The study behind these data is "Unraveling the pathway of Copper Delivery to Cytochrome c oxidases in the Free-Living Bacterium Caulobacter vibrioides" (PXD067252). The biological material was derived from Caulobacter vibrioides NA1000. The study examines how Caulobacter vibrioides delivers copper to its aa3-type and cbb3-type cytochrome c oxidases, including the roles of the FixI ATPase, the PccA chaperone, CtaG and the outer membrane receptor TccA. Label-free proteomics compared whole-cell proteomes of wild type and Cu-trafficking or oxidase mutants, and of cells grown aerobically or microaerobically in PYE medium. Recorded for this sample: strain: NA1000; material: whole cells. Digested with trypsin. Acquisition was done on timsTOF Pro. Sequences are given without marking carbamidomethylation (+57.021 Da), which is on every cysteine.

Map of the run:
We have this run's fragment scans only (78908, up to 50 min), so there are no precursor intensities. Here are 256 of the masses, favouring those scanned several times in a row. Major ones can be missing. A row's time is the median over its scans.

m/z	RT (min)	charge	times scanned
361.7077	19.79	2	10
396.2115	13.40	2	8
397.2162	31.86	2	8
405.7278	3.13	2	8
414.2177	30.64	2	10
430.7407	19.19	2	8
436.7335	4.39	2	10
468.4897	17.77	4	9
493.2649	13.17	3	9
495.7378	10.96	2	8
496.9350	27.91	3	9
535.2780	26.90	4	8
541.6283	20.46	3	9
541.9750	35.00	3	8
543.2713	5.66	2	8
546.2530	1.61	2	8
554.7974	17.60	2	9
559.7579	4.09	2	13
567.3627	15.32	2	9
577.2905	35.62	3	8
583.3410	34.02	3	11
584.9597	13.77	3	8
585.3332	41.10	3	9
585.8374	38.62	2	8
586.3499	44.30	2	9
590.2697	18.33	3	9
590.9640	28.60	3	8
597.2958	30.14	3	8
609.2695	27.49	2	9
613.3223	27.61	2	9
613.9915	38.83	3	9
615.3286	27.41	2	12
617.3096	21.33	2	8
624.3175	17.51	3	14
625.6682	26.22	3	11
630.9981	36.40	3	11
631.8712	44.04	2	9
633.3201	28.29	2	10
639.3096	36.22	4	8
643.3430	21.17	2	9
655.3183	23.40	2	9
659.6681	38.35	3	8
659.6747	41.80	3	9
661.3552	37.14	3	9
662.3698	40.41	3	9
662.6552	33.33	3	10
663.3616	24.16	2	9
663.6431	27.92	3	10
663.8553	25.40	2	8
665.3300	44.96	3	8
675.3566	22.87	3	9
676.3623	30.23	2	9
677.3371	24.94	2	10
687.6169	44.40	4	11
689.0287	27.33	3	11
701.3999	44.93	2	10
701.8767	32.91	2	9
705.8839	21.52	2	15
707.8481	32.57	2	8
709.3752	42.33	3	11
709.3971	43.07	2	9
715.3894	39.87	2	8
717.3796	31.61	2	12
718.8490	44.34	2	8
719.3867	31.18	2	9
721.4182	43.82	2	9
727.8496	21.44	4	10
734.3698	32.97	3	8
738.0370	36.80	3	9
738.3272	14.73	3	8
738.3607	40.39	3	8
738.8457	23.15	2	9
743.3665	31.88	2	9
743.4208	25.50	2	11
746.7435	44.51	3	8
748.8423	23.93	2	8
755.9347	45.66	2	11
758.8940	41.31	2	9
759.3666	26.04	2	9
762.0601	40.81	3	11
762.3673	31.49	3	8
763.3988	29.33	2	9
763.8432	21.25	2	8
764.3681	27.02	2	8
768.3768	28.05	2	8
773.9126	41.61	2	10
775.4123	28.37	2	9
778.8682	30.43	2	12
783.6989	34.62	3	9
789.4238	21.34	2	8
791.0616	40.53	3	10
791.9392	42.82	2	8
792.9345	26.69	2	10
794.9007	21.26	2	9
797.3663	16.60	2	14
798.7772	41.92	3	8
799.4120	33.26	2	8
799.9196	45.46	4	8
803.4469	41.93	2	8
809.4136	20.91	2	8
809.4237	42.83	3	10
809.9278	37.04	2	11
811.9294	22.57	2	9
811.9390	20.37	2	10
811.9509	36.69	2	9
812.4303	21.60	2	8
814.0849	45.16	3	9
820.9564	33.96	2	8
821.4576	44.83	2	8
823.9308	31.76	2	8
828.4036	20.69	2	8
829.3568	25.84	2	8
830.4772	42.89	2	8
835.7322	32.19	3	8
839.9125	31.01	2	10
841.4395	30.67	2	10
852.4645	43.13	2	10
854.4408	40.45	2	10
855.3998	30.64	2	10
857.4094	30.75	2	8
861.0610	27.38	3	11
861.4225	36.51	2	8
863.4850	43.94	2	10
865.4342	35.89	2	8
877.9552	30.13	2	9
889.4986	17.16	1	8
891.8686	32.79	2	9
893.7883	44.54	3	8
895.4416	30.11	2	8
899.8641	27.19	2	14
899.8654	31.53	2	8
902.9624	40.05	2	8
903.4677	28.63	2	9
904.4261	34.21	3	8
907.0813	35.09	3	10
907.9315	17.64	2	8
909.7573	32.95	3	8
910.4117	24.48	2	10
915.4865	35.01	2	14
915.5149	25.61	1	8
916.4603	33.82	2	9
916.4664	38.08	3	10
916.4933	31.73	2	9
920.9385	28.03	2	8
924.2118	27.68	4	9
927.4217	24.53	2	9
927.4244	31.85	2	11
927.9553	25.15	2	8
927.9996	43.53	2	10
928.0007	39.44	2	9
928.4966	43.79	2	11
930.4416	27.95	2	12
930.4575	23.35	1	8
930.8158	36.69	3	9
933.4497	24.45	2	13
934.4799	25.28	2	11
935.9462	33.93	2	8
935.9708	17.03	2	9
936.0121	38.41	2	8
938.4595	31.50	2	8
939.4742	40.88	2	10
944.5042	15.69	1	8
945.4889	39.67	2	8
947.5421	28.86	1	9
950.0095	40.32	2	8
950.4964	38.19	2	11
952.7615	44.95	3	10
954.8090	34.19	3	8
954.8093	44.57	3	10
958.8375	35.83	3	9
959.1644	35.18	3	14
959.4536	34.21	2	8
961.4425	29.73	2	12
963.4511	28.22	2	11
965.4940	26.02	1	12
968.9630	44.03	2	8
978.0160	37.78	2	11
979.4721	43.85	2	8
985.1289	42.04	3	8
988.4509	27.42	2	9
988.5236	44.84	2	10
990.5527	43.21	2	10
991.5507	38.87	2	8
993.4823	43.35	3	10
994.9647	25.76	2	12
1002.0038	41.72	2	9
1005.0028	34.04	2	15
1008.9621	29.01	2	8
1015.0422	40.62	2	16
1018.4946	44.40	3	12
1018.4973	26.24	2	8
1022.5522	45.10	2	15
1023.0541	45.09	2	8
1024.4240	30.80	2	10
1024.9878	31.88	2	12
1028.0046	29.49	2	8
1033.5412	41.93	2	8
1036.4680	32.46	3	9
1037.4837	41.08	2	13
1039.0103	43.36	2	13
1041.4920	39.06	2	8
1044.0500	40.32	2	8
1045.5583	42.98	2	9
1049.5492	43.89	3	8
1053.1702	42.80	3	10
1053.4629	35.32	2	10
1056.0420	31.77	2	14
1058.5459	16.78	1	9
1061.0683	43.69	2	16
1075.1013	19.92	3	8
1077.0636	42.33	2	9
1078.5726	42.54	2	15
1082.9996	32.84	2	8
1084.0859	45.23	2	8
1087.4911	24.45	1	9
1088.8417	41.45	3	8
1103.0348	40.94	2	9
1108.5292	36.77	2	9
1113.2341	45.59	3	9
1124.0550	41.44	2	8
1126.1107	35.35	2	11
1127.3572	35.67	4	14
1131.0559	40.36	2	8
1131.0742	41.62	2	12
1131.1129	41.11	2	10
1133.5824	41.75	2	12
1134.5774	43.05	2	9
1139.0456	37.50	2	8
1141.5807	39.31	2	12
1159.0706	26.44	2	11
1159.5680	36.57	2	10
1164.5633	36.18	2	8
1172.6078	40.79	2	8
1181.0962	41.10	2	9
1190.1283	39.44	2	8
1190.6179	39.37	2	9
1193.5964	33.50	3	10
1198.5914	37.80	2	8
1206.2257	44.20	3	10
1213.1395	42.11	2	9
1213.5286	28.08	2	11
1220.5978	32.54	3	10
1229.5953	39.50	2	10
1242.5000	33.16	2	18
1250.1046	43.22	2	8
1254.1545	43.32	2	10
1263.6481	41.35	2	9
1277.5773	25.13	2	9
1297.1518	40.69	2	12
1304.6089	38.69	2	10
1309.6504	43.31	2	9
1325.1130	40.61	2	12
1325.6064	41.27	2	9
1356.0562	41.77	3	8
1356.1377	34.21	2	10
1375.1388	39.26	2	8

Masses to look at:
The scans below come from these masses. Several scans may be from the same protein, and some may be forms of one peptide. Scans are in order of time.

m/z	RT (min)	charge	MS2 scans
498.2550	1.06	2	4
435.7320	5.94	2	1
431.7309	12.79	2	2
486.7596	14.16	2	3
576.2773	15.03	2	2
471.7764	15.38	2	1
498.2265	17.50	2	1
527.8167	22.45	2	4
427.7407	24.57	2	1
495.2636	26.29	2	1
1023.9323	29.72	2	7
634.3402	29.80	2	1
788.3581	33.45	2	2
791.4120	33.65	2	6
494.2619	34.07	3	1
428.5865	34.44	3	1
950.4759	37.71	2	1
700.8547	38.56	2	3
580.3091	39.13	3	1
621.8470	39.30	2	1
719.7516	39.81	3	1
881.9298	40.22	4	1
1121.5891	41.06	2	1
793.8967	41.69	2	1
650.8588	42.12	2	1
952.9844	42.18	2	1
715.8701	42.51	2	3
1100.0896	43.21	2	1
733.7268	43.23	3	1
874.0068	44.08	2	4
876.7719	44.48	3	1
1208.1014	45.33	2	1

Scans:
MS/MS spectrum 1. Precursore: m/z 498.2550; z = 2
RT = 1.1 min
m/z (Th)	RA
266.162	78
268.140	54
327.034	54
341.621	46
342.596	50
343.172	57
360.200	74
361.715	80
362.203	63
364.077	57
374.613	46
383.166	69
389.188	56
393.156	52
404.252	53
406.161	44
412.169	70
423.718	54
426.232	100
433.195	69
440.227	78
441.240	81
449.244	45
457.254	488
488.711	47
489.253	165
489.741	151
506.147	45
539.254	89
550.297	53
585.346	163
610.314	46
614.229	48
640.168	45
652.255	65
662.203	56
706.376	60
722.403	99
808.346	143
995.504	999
Possible identities:
- DGTHKPGQR, very strong
Protein: GntR-family transcriptional regulator (CCNA_01037, A0A0H3C702)
Peak annotations: y3-NH3 at 343.17; y3 at 360.20; b4-H2O at 393.16; y4-NH3 at 440.23; y4 at 457.25; p-H2O^2 at 489.25; p-NH3^2 at 489.74; b5 at 539.25; y5 at 585.35; y6 at 722.40; p at 995.50

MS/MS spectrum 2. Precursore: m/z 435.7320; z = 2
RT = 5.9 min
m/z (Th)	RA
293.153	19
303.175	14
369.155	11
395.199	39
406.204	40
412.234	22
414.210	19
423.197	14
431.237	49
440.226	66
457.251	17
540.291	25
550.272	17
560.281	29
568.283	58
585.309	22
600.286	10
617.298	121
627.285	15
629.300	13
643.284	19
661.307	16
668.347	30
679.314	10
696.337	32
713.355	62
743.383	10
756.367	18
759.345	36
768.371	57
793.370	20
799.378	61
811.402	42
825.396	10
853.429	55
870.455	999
Possible identities:
- ERNPAGAR, strong
Protein: GntR-family transcriptional regulator (CCNA_01037, A0A0H3C702)
Peak annotations: y6^2 at 293.15; y3 at 303.18; b5-H2O at 550.27; b5 at 568.28; y6 at 585.31; a7 at 668.35; b7-NH3 at 679.31; b7 at 696.34

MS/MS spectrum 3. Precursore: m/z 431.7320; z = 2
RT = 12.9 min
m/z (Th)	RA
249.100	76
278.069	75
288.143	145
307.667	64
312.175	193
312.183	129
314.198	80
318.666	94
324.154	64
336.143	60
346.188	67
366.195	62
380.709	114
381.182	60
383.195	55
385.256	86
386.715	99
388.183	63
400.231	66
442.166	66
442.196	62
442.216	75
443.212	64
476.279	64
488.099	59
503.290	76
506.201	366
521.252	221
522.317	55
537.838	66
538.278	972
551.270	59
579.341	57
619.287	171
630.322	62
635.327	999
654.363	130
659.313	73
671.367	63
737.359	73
Possible identities:
- NLPPEHR, strong
Protein: Riboflavin biosynthesis protein (CCNA_00740, A0A0H3C659)
Peak annotations: y2 at 312.18; PPE internal at 324.15; y6-NH3^2 at 366.20; y4-NH3 at 521.25; y4 at 538.28; y5 at 635.33

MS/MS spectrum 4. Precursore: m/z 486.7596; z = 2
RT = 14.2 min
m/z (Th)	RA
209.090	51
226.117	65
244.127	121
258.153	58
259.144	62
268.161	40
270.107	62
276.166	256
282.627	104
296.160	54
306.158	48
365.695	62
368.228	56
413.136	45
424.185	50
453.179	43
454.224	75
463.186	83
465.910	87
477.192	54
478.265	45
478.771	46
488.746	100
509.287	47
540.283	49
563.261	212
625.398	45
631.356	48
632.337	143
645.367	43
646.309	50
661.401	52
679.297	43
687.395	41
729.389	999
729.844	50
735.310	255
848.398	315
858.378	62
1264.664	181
Possible identities:
- DKPGALDTR, strong
Protein: YciI-like protein (CCNA_00067, A0A0H3C3P4)
Peak annotations: b2-H2O at 226.12; b2 at 244.13; y2-H2O at 258.15; y2-NH3 at 259.14; y2 at 276.17; y6 at 632.34; y7 at 729.39

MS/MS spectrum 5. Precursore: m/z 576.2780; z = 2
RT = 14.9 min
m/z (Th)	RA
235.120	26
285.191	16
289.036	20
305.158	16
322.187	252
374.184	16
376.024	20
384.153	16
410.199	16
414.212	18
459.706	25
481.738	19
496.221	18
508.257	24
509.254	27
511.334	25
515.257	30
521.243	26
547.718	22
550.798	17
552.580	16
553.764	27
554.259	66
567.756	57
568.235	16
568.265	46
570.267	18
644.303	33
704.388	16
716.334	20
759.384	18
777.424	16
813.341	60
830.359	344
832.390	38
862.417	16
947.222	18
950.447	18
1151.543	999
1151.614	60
Possible identities:
- REQTEADFR, very strong
Protein: Octaprenyl diphosphate synthase (CCNA_02198, A0A0H3C986)
Peak annotations: y2-NH3 at 305.16; y2 at 322.19; b3 at 414.21; y4 at 508.26; b4 at 515.26; p-NH3^2 at 567.76; b5 at 644.30; b7-NH3 at 813.34; b7 at 830.36; p at 1151.54

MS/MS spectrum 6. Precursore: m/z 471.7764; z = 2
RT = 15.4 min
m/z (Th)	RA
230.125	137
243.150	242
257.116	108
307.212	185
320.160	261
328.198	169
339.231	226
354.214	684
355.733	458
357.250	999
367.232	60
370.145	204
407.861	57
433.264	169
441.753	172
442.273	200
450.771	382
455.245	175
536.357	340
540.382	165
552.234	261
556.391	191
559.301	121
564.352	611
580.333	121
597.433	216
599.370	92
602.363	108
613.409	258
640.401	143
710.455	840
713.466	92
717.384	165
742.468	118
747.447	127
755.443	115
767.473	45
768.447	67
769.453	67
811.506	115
Possible identities:
- MTPGAKPLK, very strong
Protein: Transporter, drug/metabolite exporter family (CCNA_01649, A0A0H3C7X6)
Peak annotations: PGAK internal at 354.21; y7^2 at 355.73; y3 at 357.25; y5 at 556.39; PGAKPL internal at 564.35; y6 at 613.41; y7 at 710.46; y8 at 811.51

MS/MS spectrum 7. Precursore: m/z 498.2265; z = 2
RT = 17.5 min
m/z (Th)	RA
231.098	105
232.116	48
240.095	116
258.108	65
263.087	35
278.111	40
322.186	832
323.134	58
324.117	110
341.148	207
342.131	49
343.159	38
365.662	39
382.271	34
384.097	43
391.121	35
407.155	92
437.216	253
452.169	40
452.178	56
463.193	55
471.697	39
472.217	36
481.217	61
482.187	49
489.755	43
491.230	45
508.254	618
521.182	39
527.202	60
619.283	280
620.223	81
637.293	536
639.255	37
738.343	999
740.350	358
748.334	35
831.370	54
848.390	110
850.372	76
Relative to scan 5, this peptide measures about 156.10 Da lighter. Shared peaks include that scan's y2 and y4. Shifted by that mass: that scan's b3 to 258.11 (b2 here).
Possible identities:
- EQTEADFR, very strong
Protein: Octaprenyl diphosphate synthase (CCNA_02198, A0A0H3C986)
Peak annotations: TE internal at 231.10; b2-H2O at 240.10; b2 at 258.11; y2 at 322.19; b3-H2O at 341.15; b3-NH3 at 342.13; y3 at 437.22; y4-NH3 at 491.23; y4 at 508.25; y5-H2O at 619.28; y5 at 637.29; y6 at 738.34; y7-H2O at 848.39

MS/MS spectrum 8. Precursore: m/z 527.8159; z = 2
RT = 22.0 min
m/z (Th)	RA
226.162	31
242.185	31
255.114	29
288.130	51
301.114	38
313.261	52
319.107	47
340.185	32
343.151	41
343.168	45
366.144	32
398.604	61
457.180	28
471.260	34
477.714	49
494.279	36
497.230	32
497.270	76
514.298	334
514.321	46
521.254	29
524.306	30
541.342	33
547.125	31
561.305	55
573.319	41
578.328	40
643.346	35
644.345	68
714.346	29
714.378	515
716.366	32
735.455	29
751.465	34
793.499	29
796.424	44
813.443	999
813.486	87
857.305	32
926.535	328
Possible identities: unknown

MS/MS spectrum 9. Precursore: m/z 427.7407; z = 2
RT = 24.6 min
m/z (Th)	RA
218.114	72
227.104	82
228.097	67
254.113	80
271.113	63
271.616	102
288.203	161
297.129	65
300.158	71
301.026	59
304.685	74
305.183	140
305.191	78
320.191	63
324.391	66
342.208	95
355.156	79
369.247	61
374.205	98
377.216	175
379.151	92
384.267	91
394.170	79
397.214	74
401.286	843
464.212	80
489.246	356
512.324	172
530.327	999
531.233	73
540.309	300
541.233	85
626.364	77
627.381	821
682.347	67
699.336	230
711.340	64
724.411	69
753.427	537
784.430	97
Possible identities:
- TGS[-18.0106]PELLR, strong
Protein: Riboflavin biosynthesis protein (CCNA_00740, A0A0H3C659)
Peak annotations: PE internal at 227.10; b3 at 228.10; y2 at 288.20; y5-H2O^2 at 305.19; y7^2 at 377.22; y3 at 401.29; y4-H2O at 512.32; y4 at 530.33; y5 at 627.38; y7 at 753.43

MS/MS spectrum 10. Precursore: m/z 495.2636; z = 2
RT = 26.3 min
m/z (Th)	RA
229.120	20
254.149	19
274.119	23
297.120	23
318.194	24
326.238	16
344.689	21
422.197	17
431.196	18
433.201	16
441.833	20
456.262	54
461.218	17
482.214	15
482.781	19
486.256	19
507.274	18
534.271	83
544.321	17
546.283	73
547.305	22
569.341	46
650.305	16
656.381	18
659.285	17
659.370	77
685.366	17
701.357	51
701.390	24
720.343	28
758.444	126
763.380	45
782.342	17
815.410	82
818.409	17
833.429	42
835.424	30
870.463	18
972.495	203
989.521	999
Possible identities:
- RLADLMDR, strong
Protein: Lysine 2,3-aminomutase (CCNA_00753, A0A0H3C4I7)
Peak annotations: b4 at 456.26; p-H2O^2 at 486.26; y4 at 534.27; b5 at 569.34; y6 at 720.34; b7 at 815.41; y7 at 833.43; p at 989.52

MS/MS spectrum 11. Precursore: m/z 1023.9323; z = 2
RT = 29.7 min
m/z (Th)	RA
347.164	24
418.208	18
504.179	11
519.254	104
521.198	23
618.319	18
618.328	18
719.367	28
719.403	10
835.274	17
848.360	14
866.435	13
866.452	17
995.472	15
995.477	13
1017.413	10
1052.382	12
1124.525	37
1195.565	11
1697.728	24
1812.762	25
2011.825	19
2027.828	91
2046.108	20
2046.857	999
Possible identities: unknown

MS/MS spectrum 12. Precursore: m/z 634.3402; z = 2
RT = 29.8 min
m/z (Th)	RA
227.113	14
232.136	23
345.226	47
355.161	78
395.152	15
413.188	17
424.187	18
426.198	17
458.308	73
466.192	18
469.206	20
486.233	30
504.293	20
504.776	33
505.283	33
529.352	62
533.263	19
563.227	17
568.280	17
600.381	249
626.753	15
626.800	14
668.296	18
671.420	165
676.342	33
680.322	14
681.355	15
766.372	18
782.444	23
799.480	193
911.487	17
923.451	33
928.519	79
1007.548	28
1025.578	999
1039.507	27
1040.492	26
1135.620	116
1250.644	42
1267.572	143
Possible identities:
- GGQPEQAAAILGR, very strong
Protein: Riboflavin biosynthesis protein (CCNA_00740, A0A0H3C659)
Peak annotations: y2 at 232.14; y3 at 345.23; QPE internal at 355.16; PEQA internal at 426.20; y4 at 458.31; b5 at 469.21; y10-H2O^2 at 504.29; y10-NH3^2 at 504.78; y5 at 529.35; y6 at 600.38; b7 at 668.30; y7 at 671.42; y8-NH3 at 782.44; y8 at 799.48; y9-NH3 at 911.49; b10 at 923.45; y9 at 928.52; y10-H2O at 1007.55; y10 at 1025.58; y11-H2O at 1135.62

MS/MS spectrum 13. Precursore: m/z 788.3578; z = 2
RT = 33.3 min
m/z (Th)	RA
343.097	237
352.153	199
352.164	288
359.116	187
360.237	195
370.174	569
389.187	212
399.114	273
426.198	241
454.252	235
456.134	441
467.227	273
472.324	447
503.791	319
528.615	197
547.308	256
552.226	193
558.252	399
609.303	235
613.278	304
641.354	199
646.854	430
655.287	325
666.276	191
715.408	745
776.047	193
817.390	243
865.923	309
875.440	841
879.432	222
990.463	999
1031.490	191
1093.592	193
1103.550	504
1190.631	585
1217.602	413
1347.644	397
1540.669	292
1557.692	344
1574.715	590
Possible identities:
- DNEGGLDCGDALIAR, strong
Protein: Peptidase family S41 protein (CCNA_00686, A0A0H3C4D5)
Peak annotations: b3 at 359.12; b4-NH3 at 399.11; b5-NH3 at 456.13; y4 at 472.32; y12^2 at 609.30; y6-NH3 at 641.35; y7 at 715.41; y8 at 875.44; y9 at 990.46; y10 at 1103.55; y12 at 1217.60

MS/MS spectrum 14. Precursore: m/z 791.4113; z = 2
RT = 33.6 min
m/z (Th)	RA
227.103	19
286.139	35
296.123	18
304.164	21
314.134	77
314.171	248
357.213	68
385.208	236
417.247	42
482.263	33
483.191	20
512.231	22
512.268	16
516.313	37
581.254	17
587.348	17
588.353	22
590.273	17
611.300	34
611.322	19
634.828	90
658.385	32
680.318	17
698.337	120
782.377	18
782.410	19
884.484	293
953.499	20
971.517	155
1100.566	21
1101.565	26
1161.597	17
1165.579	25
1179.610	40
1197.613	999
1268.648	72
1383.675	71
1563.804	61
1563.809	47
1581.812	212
Possible identities:
- VVDAPESPEAAVLER, very strong
Protein: NADPH-dependent 7-cyano-7-deazaguanine reductase (queF, B8H0X4)
Peak annotations: PE internal at 227.10; VDA internal at 286.14; PES-H2O internal at 296.12; y2 at 304.16; PES internal at 314.13; b3 at 314.17; a4 at 357.21; b4 at 385.21; y3 at 417.25; b5 at 482.26; y4 at 516.31; y5 at 587.35; b6 at 611.30; y12^2 at 634.83; y6 at 658.39; b7-H2O at 680.32; b7 at 698.34; p-H2O^2 at 782.41; y8 at 884.48; y9-H2O at 953.50; y9 at 971.52; y10 at 1100.57; y10+i at 1101.57; b12 at 1165.58; y11-H2O at 1179.61; y11 at 1197.61; y12 at 1268.65; y13 at 1383.68; p at 1581.81

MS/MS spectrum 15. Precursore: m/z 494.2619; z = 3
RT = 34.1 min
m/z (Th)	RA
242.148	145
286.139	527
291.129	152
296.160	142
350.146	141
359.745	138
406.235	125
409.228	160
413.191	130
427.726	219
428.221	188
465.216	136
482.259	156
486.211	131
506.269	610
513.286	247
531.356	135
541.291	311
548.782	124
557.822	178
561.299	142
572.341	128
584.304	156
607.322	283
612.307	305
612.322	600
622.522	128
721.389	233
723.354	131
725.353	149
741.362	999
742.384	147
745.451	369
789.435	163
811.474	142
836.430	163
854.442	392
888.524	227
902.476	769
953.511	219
Possible identities:
- ELVDAVLEAQHTR, strong
Protein: Magnesium and cobalt efflux protein corB (CCNA_03112, A0A0H3CDZ1)
Peak annotations: VDA internal at 286.14; y7^2 at 427.73; y4 at 541.29; y5 at 612.32; y6-H2O at 723.35; y6 at 741.36; y7-H2O at 836.43; y7 at 854.44; y8 at 953.51

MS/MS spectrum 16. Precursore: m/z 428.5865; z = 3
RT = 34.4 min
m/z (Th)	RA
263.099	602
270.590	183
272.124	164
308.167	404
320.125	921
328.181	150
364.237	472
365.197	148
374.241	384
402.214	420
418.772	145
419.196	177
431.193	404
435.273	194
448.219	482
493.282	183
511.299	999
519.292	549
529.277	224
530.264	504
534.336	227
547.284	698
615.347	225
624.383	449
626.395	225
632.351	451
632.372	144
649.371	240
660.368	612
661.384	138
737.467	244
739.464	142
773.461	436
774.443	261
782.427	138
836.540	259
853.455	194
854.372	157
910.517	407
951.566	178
Possible identities:
- KGFDVLIHAVGK, very strong
Protein: Glycosyltransferase (CCNA_03277, A0A0H3CEG8)
Peak annotations: GFD internal at 320.13; LIH internal at 364.24; y4 at 374.24; y8^2 at 418.77; GFDV internal at 419.20; b4-NH3 at 431.19; LIHA internal at 435.27; b4 at 448.22; y5 at 511.30; a5 at 519.29; b5-H2O at 529.28; b5-NH3 at 530.26; b5 at 547.28; y6 at 624.38; b6 at 660.37; y7 at 737.47; b7 at 773.46; y8 at 836.54; b8 at 910.52; y9 at 951.57

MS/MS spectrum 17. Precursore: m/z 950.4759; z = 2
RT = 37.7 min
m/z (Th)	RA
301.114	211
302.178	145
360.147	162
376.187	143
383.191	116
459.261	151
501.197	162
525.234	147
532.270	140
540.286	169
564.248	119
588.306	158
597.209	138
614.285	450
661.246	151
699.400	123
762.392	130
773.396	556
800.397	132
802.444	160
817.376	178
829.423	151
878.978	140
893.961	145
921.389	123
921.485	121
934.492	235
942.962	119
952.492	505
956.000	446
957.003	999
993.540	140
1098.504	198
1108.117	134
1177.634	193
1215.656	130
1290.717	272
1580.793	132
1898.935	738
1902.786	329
Possible identities:
- GEDAAGLADQGLTLENVAR, strong
Protein: citrate synthase (unknown stereospecificity) (CCNA_03758, A0A0H3CD20)
Peak annotations: y4 at 459.26; b6 at 501.20; y5 at 588.31; b7 at 614.29; y7 at 802.44; b12 at 1098.50; y11 at 1215.66

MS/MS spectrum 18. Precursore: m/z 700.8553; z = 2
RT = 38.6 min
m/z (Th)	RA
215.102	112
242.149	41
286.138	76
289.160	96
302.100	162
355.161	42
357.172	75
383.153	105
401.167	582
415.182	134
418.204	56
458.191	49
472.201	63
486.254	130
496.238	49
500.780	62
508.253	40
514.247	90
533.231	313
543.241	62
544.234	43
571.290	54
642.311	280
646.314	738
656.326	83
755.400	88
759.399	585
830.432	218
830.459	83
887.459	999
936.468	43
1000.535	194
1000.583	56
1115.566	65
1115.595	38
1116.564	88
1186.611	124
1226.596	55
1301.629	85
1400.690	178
Possible identities:
- VDADLGAILDENR, very strong
Protein: Nucleoside 2-deoxyribosyltransferase (CCNA_02201, A0A0H3CBF8)
Peak annotations: b2 at 215.10; LGA internal at 242.15; b3 at 286.14; y2 at 289.16; DAD internal at 302.10; b4-H2O at 383.15; b4 at 401.17; DADL internal at 415.18; y3 at 418.20; LDEN internal at 472.20; a5 at 486.25; b5-H2O at 496.24; y9^2 at 500.78; b5 at 514.25; y4 at 533.23; b7 at 642.31; y5 at 646.31; b8 at 755.40; y6 at 759.40; y7 at 830.43; y8 at 887.46; y9 at 1000.54; y10 at 1115.57; y10+i at 1116.56; y11 at 1186.61; b12 at 1226.60; y12 at 1301.63; p at 1400.69

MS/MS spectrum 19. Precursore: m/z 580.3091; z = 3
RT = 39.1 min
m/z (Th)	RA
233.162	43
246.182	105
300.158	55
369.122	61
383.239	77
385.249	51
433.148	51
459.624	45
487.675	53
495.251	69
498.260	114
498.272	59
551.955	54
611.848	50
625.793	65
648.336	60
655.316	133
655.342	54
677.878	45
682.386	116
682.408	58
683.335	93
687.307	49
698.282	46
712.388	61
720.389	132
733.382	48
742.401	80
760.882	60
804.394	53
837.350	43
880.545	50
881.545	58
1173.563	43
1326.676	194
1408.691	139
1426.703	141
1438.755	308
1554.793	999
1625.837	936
Possible identities:
- LADLMDRLEAIDHVK, very strong
Protein: Lysine 2,3-aminomutase (CCNA_00753, A0A0H3C4I7)
Peak annotations: y2 at 246.18; b3 at 300.16; y3 at 383.24; y4 at 498.27; y11-NH3^2 at 655.34; y6 at 682.39; y12^2 at 720.39; y11 at 1326.68; y13 at 1554.79; y14 at 1625.84

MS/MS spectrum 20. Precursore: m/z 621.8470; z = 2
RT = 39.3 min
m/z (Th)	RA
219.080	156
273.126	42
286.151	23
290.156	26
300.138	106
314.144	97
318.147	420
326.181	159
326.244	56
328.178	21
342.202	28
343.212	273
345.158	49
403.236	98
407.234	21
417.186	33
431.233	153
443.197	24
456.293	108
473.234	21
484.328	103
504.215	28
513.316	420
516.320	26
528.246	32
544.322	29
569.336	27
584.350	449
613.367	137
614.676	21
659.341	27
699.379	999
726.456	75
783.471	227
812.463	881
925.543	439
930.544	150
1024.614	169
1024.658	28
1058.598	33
Possible identities:
- SMVLLDAGLPAR, very strong
Protein: Magnesium and cobalt efflux protein corB (CCNA_03112, A0A0H3CDZ1)
Peak annotations: b2 at 219.08; a3 at 290.16; b3-H2O at 300.14; b3 at 318.15; y3-NH3 at 326.18; VLL internal at 326.24; LLD internal at 342.20; y3 at 343.21; a4 at 403.24; b4 at 431.23; y4 at 456.29; y5 at 513.32; a5 at 516.32; b5 at 544.32; y6 at 584.35; b6 at 659.34; y7 at 699.38; y8 at 812.46; y9 at 925.54; y10 at 1024.61
Looks chimeric with: GGAGAFGLEPLVR (2+, m/z 622.34): b5 at 314.14; y4 at 484.33; y5 at 613.37; y7 at 783.47; y8 at 930.54; y10 at 1058.60

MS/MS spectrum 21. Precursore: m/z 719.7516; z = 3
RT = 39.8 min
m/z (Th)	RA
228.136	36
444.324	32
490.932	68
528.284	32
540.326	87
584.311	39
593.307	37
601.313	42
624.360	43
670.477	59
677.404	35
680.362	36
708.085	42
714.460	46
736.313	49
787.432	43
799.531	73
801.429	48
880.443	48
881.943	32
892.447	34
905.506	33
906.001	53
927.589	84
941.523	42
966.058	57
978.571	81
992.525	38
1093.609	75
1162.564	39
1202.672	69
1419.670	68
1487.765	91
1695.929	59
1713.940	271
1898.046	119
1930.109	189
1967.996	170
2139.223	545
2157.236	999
Possible identities:
- QVGVRPLIDDHQEILLALK, very strong
Protein: GntR-family transcriptional regulator (CCNA_01037, A0A0H3C702)
Peak annotations: b2 at 228.14; y4 at 444.32; b5 at 540.33; y6 at 670.48; y7 at 799.53; b16-NH3^2 at 905.51; b16-NH3^2+i at 906.00; y8 at 927.59; b9 at 978.57; b10 at 1093.61; b13 at 1487.77; b15-H2O at 1695.93; b15 at 1713.94; b17 at 1898.05; y17 at 1930.11; p at 2157.24

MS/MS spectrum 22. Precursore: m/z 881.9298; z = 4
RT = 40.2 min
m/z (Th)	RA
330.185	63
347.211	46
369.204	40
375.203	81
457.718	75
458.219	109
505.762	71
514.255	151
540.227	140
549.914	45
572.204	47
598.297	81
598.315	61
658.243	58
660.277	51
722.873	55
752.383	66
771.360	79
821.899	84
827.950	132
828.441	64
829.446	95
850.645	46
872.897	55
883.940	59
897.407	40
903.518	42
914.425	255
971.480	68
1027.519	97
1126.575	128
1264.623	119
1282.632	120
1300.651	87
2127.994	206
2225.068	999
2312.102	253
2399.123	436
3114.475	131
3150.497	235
Possible identities:
- QFVPSPEELVSSPGEDGDPIGDAAHSPVEGIVHR, strong
Protein: Lysine 2,3-aminomutase (CCNA_00753, A0A0H3C4I7)
Peak annotations: a3 at 347.21; b3 at 375.20; y14^2 at 722.87; y23^3 at 771.36; y16^2 at 827.95; b8-NH3 at 897.41; b8 at 914.43; y19^2 at 971.48; b9 at 1027.52; b10 at 1126.58; b12-H2O at 1282.63; b12 at 1300.65; y21 at 2127.99; y22 at 2225.07; y23 at 2312.10; y24 at 2399.12; b31 at 3114.48; y31 at 3150.50

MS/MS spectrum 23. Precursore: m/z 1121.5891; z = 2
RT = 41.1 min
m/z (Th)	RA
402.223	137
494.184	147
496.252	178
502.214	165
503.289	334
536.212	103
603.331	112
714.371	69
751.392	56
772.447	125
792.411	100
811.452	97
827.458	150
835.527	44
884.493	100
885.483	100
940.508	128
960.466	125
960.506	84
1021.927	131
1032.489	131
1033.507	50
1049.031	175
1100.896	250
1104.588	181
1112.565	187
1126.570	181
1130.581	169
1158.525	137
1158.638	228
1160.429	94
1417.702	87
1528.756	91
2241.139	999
Possible identities:
- LSNIASQIGDLVAQSNQTGPTK, strong
Protein: TadE-related pilus assembly protein CpaK (cpaK, A0A0H3CC75)
Peak annotations: y5 at 503.29; b7 at 714.37; b8 at 827.46; b9 at 884.49; y9 at 960.47; p-H2O^2 at 1112.57; y11 at 1130.58

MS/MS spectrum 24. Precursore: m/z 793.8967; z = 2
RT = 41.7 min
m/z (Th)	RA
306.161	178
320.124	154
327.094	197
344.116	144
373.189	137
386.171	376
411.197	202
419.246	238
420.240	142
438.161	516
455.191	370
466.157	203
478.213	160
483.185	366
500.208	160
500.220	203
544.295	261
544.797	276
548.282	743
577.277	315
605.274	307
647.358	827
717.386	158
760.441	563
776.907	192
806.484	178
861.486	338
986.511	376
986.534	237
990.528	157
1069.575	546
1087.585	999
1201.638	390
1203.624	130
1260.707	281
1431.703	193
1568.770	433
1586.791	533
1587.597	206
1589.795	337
Possible identities:
- GVNDNPETLVELMR, very strong
Protein: Lysine 2,3-aminomutase (CCNA_00753, A0A0H3C4I7)
Peak annotations: y2 at 306.16; b4 at 386.17; y3 at 419.25; b5-NH3 at 483.19; b5 at 500.21; y9^2 at 544.30; y9^2+i at 544.80; y4 at 548.28; y5 at 647.36; y6 at 760.44; y7 at 861.49; y8 at 990.53; y9-H2O at 1069.58; y9 at 1087.59; y10 at 1201.64; p at 1586.79

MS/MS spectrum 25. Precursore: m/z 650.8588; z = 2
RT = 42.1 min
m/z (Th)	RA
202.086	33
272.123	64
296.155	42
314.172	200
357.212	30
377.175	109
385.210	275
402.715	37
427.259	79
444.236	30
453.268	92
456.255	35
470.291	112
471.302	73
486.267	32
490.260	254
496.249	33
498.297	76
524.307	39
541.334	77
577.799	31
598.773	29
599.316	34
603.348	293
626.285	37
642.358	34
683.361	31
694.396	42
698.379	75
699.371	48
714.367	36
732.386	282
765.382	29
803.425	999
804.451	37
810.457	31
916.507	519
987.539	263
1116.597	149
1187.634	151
Possible identities:
- LAEALAELISDR, very strong
Protein: Glycosyltransferase (CCNA_03277, A0A0H3CEG8)
Peak annotations: AEA internal at 272.12; b3-H2O at 296.16; b3 at 314.17; a4 at 357.21; y3 at 377.18; b4 at 385.21; LAEL internal at 427.26; y4 at 490.26; b5 at 498.30; y5 at 603.35; p-NH3^2 at 642.36; b7 at 698.38; y6-H2O at 714.37; y6 at 732.39; y7 at 803.43; y8 at 916.51; y9 at 987.54; y10 at 1116.60; y11 at 1187.63

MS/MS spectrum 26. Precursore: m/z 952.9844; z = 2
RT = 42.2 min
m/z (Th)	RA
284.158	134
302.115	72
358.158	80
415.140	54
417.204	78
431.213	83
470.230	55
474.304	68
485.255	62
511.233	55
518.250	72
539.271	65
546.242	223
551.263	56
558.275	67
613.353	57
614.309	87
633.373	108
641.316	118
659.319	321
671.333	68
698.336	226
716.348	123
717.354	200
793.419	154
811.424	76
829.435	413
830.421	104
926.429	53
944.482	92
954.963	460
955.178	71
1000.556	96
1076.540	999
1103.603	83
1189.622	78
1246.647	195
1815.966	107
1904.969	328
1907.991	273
Possible identities: no peptide assigned

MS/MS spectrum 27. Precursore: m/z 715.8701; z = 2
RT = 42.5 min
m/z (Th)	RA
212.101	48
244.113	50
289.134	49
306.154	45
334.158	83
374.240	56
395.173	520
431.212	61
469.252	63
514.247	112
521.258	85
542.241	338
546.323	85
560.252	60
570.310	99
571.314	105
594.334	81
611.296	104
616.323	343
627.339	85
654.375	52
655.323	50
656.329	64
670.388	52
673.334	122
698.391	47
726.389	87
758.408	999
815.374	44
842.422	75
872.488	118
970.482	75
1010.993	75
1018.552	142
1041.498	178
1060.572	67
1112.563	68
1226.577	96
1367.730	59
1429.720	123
Possible identities:
- EPWFIPDATNLK, strong
Protein: Magnesium and cobalt efflux protein corB (CCNA_03112, A0A0H3CDZ1)
Peak annotations: WF internal at 334.16; y3 at 374.24; b3-H2O at 395.17; b4-H2O at 542.24; y5 at 546.32; b4 at 560.25; b5-H2O at 655.32; b5 at 673.33; y7 at 758.41; y9 at 1018.55

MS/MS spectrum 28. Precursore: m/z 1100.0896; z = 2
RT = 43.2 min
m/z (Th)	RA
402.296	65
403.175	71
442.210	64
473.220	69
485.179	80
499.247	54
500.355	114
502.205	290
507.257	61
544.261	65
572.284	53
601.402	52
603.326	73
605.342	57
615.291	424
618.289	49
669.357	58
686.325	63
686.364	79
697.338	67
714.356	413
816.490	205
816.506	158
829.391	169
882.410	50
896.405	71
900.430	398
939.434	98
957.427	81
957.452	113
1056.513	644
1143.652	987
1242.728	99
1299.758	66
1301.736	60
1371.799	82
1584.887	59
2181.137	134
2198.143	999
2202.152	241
Possible identities:
- AACAQIVDAGVPMVSQTVLLR, very strong
Protein: Lysine 2,3-aminomutase (CCNA_00753, A0A0H3C4I7)
Peak annotations: CAQI internal at 473.22; b5-NH3 at 485.18; y4 at 500.36; b5 at 502.21; y5 at 601.40; b6 at 615.29; a7 at 686.36; b7-NH3 at 697.34; b7 at 714.36; y7 at 816.49; b8 at 829.39; b9-H2O at 882.41; b9 at 900.43; b10-H2O at 939.43; b10 at 957.45; b11 at 1056.51; y10 at 1143.65; y11 at 1242.73; y12 at 1299.76; y15 at 1584.89

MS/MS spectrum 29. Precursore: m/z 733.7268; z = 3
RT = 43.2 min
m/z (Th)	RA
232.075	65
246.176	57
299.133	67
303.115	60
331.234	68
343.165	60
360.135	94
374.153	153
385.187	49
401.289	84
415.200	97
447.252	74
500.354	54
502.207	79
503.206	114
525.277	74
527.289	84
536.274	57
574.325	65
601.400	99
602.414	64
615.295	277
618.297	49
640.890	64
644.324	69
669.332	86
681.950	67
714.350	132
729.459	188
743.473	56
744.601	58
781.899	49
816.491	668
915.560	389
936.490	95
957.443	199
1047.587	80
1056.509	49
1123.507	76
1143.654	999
Same neutral mass as scan 28, in a different charge state and at about the same time. Shared peaks include that scan's b6, b7, b10, b11, y4, y5, y7 and y10.
Possible identities:
- AACAQIVDAGVPMVSQTVLLR, very strong
Protein: Lysine 2,3-aminomutase (CCNA_00753, A0A0H3C4I7)
Peak annotations: AC internal at 232.08; b3 at 303.12; CAQ internal at 360.14; b4 at 374.15; GVPM internal at 385.19; y3 at 401.29; PMVS internal at 415.20; y4 at 500.35; b5 at 502.21; y5 at 601.40; b6 at 615.30; b7 at 714.35; y6 at 729.46; y7 at 816.49; y8 at 915.56; b10 at 957.44; b11 at 1056.51; y10 at 1143.65

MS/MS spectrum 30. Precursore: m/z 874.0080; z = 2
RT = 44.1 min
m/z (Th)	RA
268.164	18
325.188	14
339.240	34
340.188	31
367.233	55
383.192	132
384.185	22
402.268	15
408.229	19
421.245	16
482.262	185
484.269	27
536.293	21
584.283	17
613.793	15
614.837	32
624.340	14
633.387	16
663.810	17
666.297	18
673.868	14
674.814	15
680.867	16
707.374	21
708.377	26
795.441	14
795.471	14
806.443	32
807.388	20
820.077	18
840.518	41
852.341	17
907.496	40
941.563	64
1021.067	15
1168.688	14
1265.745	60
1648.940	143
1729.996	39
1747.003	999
Possible identities:
- VPAVDPGAVTPELVAALK, strong
Protein: Lysine 2,3-aminomutase (CCNA_00753, A0A0H3C4I7)
Peak annotations: b3 at 268.16; PGAV internal at 325.19; a4 at 339.24; PEL internal at 340.19; b4 at 367.23; PAVD internal at 383.19; y4 at 402.27; b5 at 482.26; y13^2 at 633.39; b8 at 707.37; b9 at 806.44; y8 at 840.52; b10 at 907.50; y9 at 941.56; y12 at 1168.69; y13 at 1265.75; p at 1747.00

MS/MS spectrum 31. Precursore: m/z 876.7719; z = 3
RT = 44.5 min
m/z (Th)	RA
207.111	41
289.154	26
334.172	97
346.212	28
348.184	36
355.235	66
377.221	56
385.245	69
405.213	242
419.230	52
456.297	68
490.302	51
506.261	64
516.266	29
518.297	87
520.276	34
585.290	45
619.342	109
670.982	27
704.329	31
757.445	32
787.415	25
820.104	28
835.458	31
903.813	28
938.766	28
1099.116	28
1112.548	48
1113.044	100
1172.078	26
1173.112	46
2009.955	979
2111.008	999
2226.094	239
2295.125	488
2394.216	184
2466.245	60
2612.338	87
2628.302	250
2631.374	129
Possible identities:
- YAVAITPAMAELIDPDRDDDPIAR, strong
Protein: Lysine 2,3-aminomutase (CCNA_00753, A0A0H3C4I7)
Peak annotations: a2 at 207.11; b3 at 334.17; AVAI internal at 355.24; VAIT internal at 385.25; b4 at 405.21; y4 at 456.30; a5 at 490.30; b5 at 518.30; b6 at 619.34; y20^2 at 1112.55; y20^2+i at 1113.04; y18 at 2009.96; y19 at 2111.01; y21 at 2295.13; y22 at 2394.22; p at 2628.30

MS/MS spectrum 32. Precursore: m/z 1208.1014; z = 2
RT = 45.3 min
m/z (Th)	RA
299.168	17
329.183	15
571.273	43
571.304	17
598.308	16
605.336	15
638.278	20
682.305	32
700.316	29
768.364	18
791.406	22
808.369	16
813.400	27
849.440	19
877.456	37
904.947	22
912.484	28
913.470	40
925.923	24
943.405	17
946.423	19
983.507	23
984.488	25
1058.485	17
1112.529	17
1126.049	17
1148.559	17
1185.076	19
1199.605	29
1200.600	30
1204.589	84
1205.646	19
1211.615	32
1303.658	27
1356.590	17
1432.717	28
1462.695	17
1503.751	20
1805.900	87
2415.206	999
Possible identities:
- SPLSADELVAEVGAAQSWGEATVK, strong
Protein: Beta-lactamase repressor (CCNA_01578, A0A0H3C9S9)
Peak annotations: b6 at 571.27; b7-H2O at 682.31; b7 at 700.32; b8 at 813.40; y17-H2O^2 at 849.44; y8 at 877.46; b9 at 912.48; b10 at 983.51; b11 at 1112.53; p-NH3^2 at 1199.61; y12 at 1204.59; b12 at 1211.62; y13 at 1303.66; y14 at 1432.72; y15 at 1503.75; p at 2415.21

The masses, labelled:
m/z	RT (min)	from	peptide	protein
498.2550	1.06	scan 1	DGTHKPGQR	GntR-family transcriptional regulator (A0A0H3C702)
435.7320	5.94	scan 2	ERNPAGAR	GntR-family transcriptional regulator (A0A0H3C702)
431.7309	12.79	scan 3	NLPPEHR	Riboflavin biosynthesis protein (A0A0H3C659)
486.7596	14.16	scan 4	DKPGALDTR	YciI-like protein (A0A0H3C3P4)
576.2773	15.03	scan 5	REQTEADFR	Octaprenyl diphosphate synthase (A0A0H3C986)
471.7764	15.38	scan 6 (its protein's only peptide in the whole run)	MTPGAKPLK	Transporter, drug/metabolite exporter family (A0A0H3C7X6) (rests on one peptide)
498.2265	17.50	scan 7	EQTEADFR	Octaprenyl diphosphate synthase (A0A0H3C986)
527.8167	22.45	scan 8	unlabelled	-
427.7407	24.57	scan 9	TGS[-18.0106]PELLR	Riboflavin biosynthesis protein (A0A0H3C659)
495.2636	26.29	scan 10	RLADLMDR	Lysine 2,3-aminomutase (A0A0H3C4I7)
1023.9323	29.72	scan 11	unlabelled	-
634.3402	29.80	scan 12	GGQPEQAAAILGR	Riboflavin biosynthesis protein (A0A0H3C659)
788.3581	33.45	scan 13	DNEGGLDCGDALIAR	Peptidase family S41 protein (A0A0H3C4D5)
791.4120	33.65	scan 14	VVDAPESPEAAVLER	queF
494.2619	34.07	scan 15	ELVDAVLEAQHTR	Magnesium and cobalt efflux protein corB (A0A0H3CDZ1)
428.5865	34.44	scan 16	KGFDVLIHAVGK	Glycosyltransferase (A0A0H3CEG8)
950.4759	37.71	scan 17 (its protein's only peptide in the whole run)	GEDAAGLADQGLTLENVAR	citrate synthase (unknown stereospecificity) (A0A0H3CD20) (rests on one peptide)
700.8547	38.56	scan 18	VDADLGAILDENR	Nucleoside 2-deoxyribosyltransferase (A0A0H3CBF8)
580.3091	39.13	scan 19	LADLMDRLEAIDHVK	Lysine 2,3-aminomutase (A0A0H3C4I7)
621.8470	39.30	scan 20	SMVLLDAGLPAR	Magnesium and cobalt efflux protein corB (A0A0H3CDZ1)
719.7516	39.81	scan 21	QVGVRPLIDDHQEILLALK	GntR-family transcriptional regulator (A0A0H3C702)
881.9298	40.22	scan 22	QFVPSPEELVSSPGEDGDPIGDAAHSPVEGIVHR	Lysine 2,3-aminomutase (A0A0H3C4I7)
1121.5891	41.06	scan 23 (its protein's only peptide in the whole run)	LSNIASQIGDLVAQSNQTGPTK	cpaK (rests on one peptide)
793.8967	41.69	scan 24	GVNDNPETLVELMR	Lysine 2,3-aminomutase (A0A0H3C4I7)
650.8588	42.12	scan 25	LAEALAELISDR	Glycosyltransferase (A0A0H3CEG8)
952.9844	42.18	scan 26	unlabelled	-
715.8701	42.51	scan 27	EPWFIPDATNLK	Magnesium and cobalt efflux protein corB (A0A0H3CDZ1)
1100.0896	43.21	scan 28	AACAQIVDAGVPMVSQTVLLR	Lysine 2,3-aminomutase (A0A0H3C4I7)
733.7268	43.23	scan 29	AACAQIVDAGVPMVSQTVLLR	Lysine 2,3-aminomutase (A0A0H3C4I7)
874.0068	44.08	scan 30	VPAVDPGAVTPELVAALK	Lysine 2,3-aminomutase (A0A0H3C4I7)
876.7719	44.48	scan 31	YAVAITPAMAELIDPDRDDDPIAR	Lysine 2,3-aminomutase (A0A0H3C4I7)
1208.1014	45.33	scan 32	SPLSADELVAEVGAAQSWGEATVK	Beta-lactamase repressor (A0A0H3C9S9)

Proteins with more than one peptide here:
- Scans 1, 2 and 21: 3 peptides of GntR-family transcriptional regulator (CCNA_01037, A0A0H3C702). These scans cover residues 25-33 and 184-210 of its 253 residues.
- Scans 3, 9 and 12: 3 peptides of Riboflavin biosynthesis protein (CCNA_00740, A0A0H3C659). These scans cover residues 11-17, 135-142 and 177-189 of its 313 residues.
- Scans 5 and 7: 2 peptides of Octaprenyl diphosphate synthase (CCNA_02198, A0A0H3C986). These scans cover residues 274-282 of its 336 residues.
- Scans 10, 19, 22, 24, 28, 29, 30 and 31: 7 peptides of Lysine 2,3-aminomutase (CCNA_00753, A0A0H3C4I7). These scans cover residues 34-91, 160-175, 183-200 and 224-258 of its 345 residues.
- Scans 15, 20 and 27: 3 peptides of Magnesium and cobalt efflux protein corB (CCNA_03112, A0A0H3CDZ1). These scans cover residues 215-239 and 281-292 of its 428 residues.
- Scans 16 and 25: 2 peptides of Glycosyltransferase (CCNA_03277, A0A0H3CEG8). These scans cover residues 183-194 and 300-311 of its 349 residues.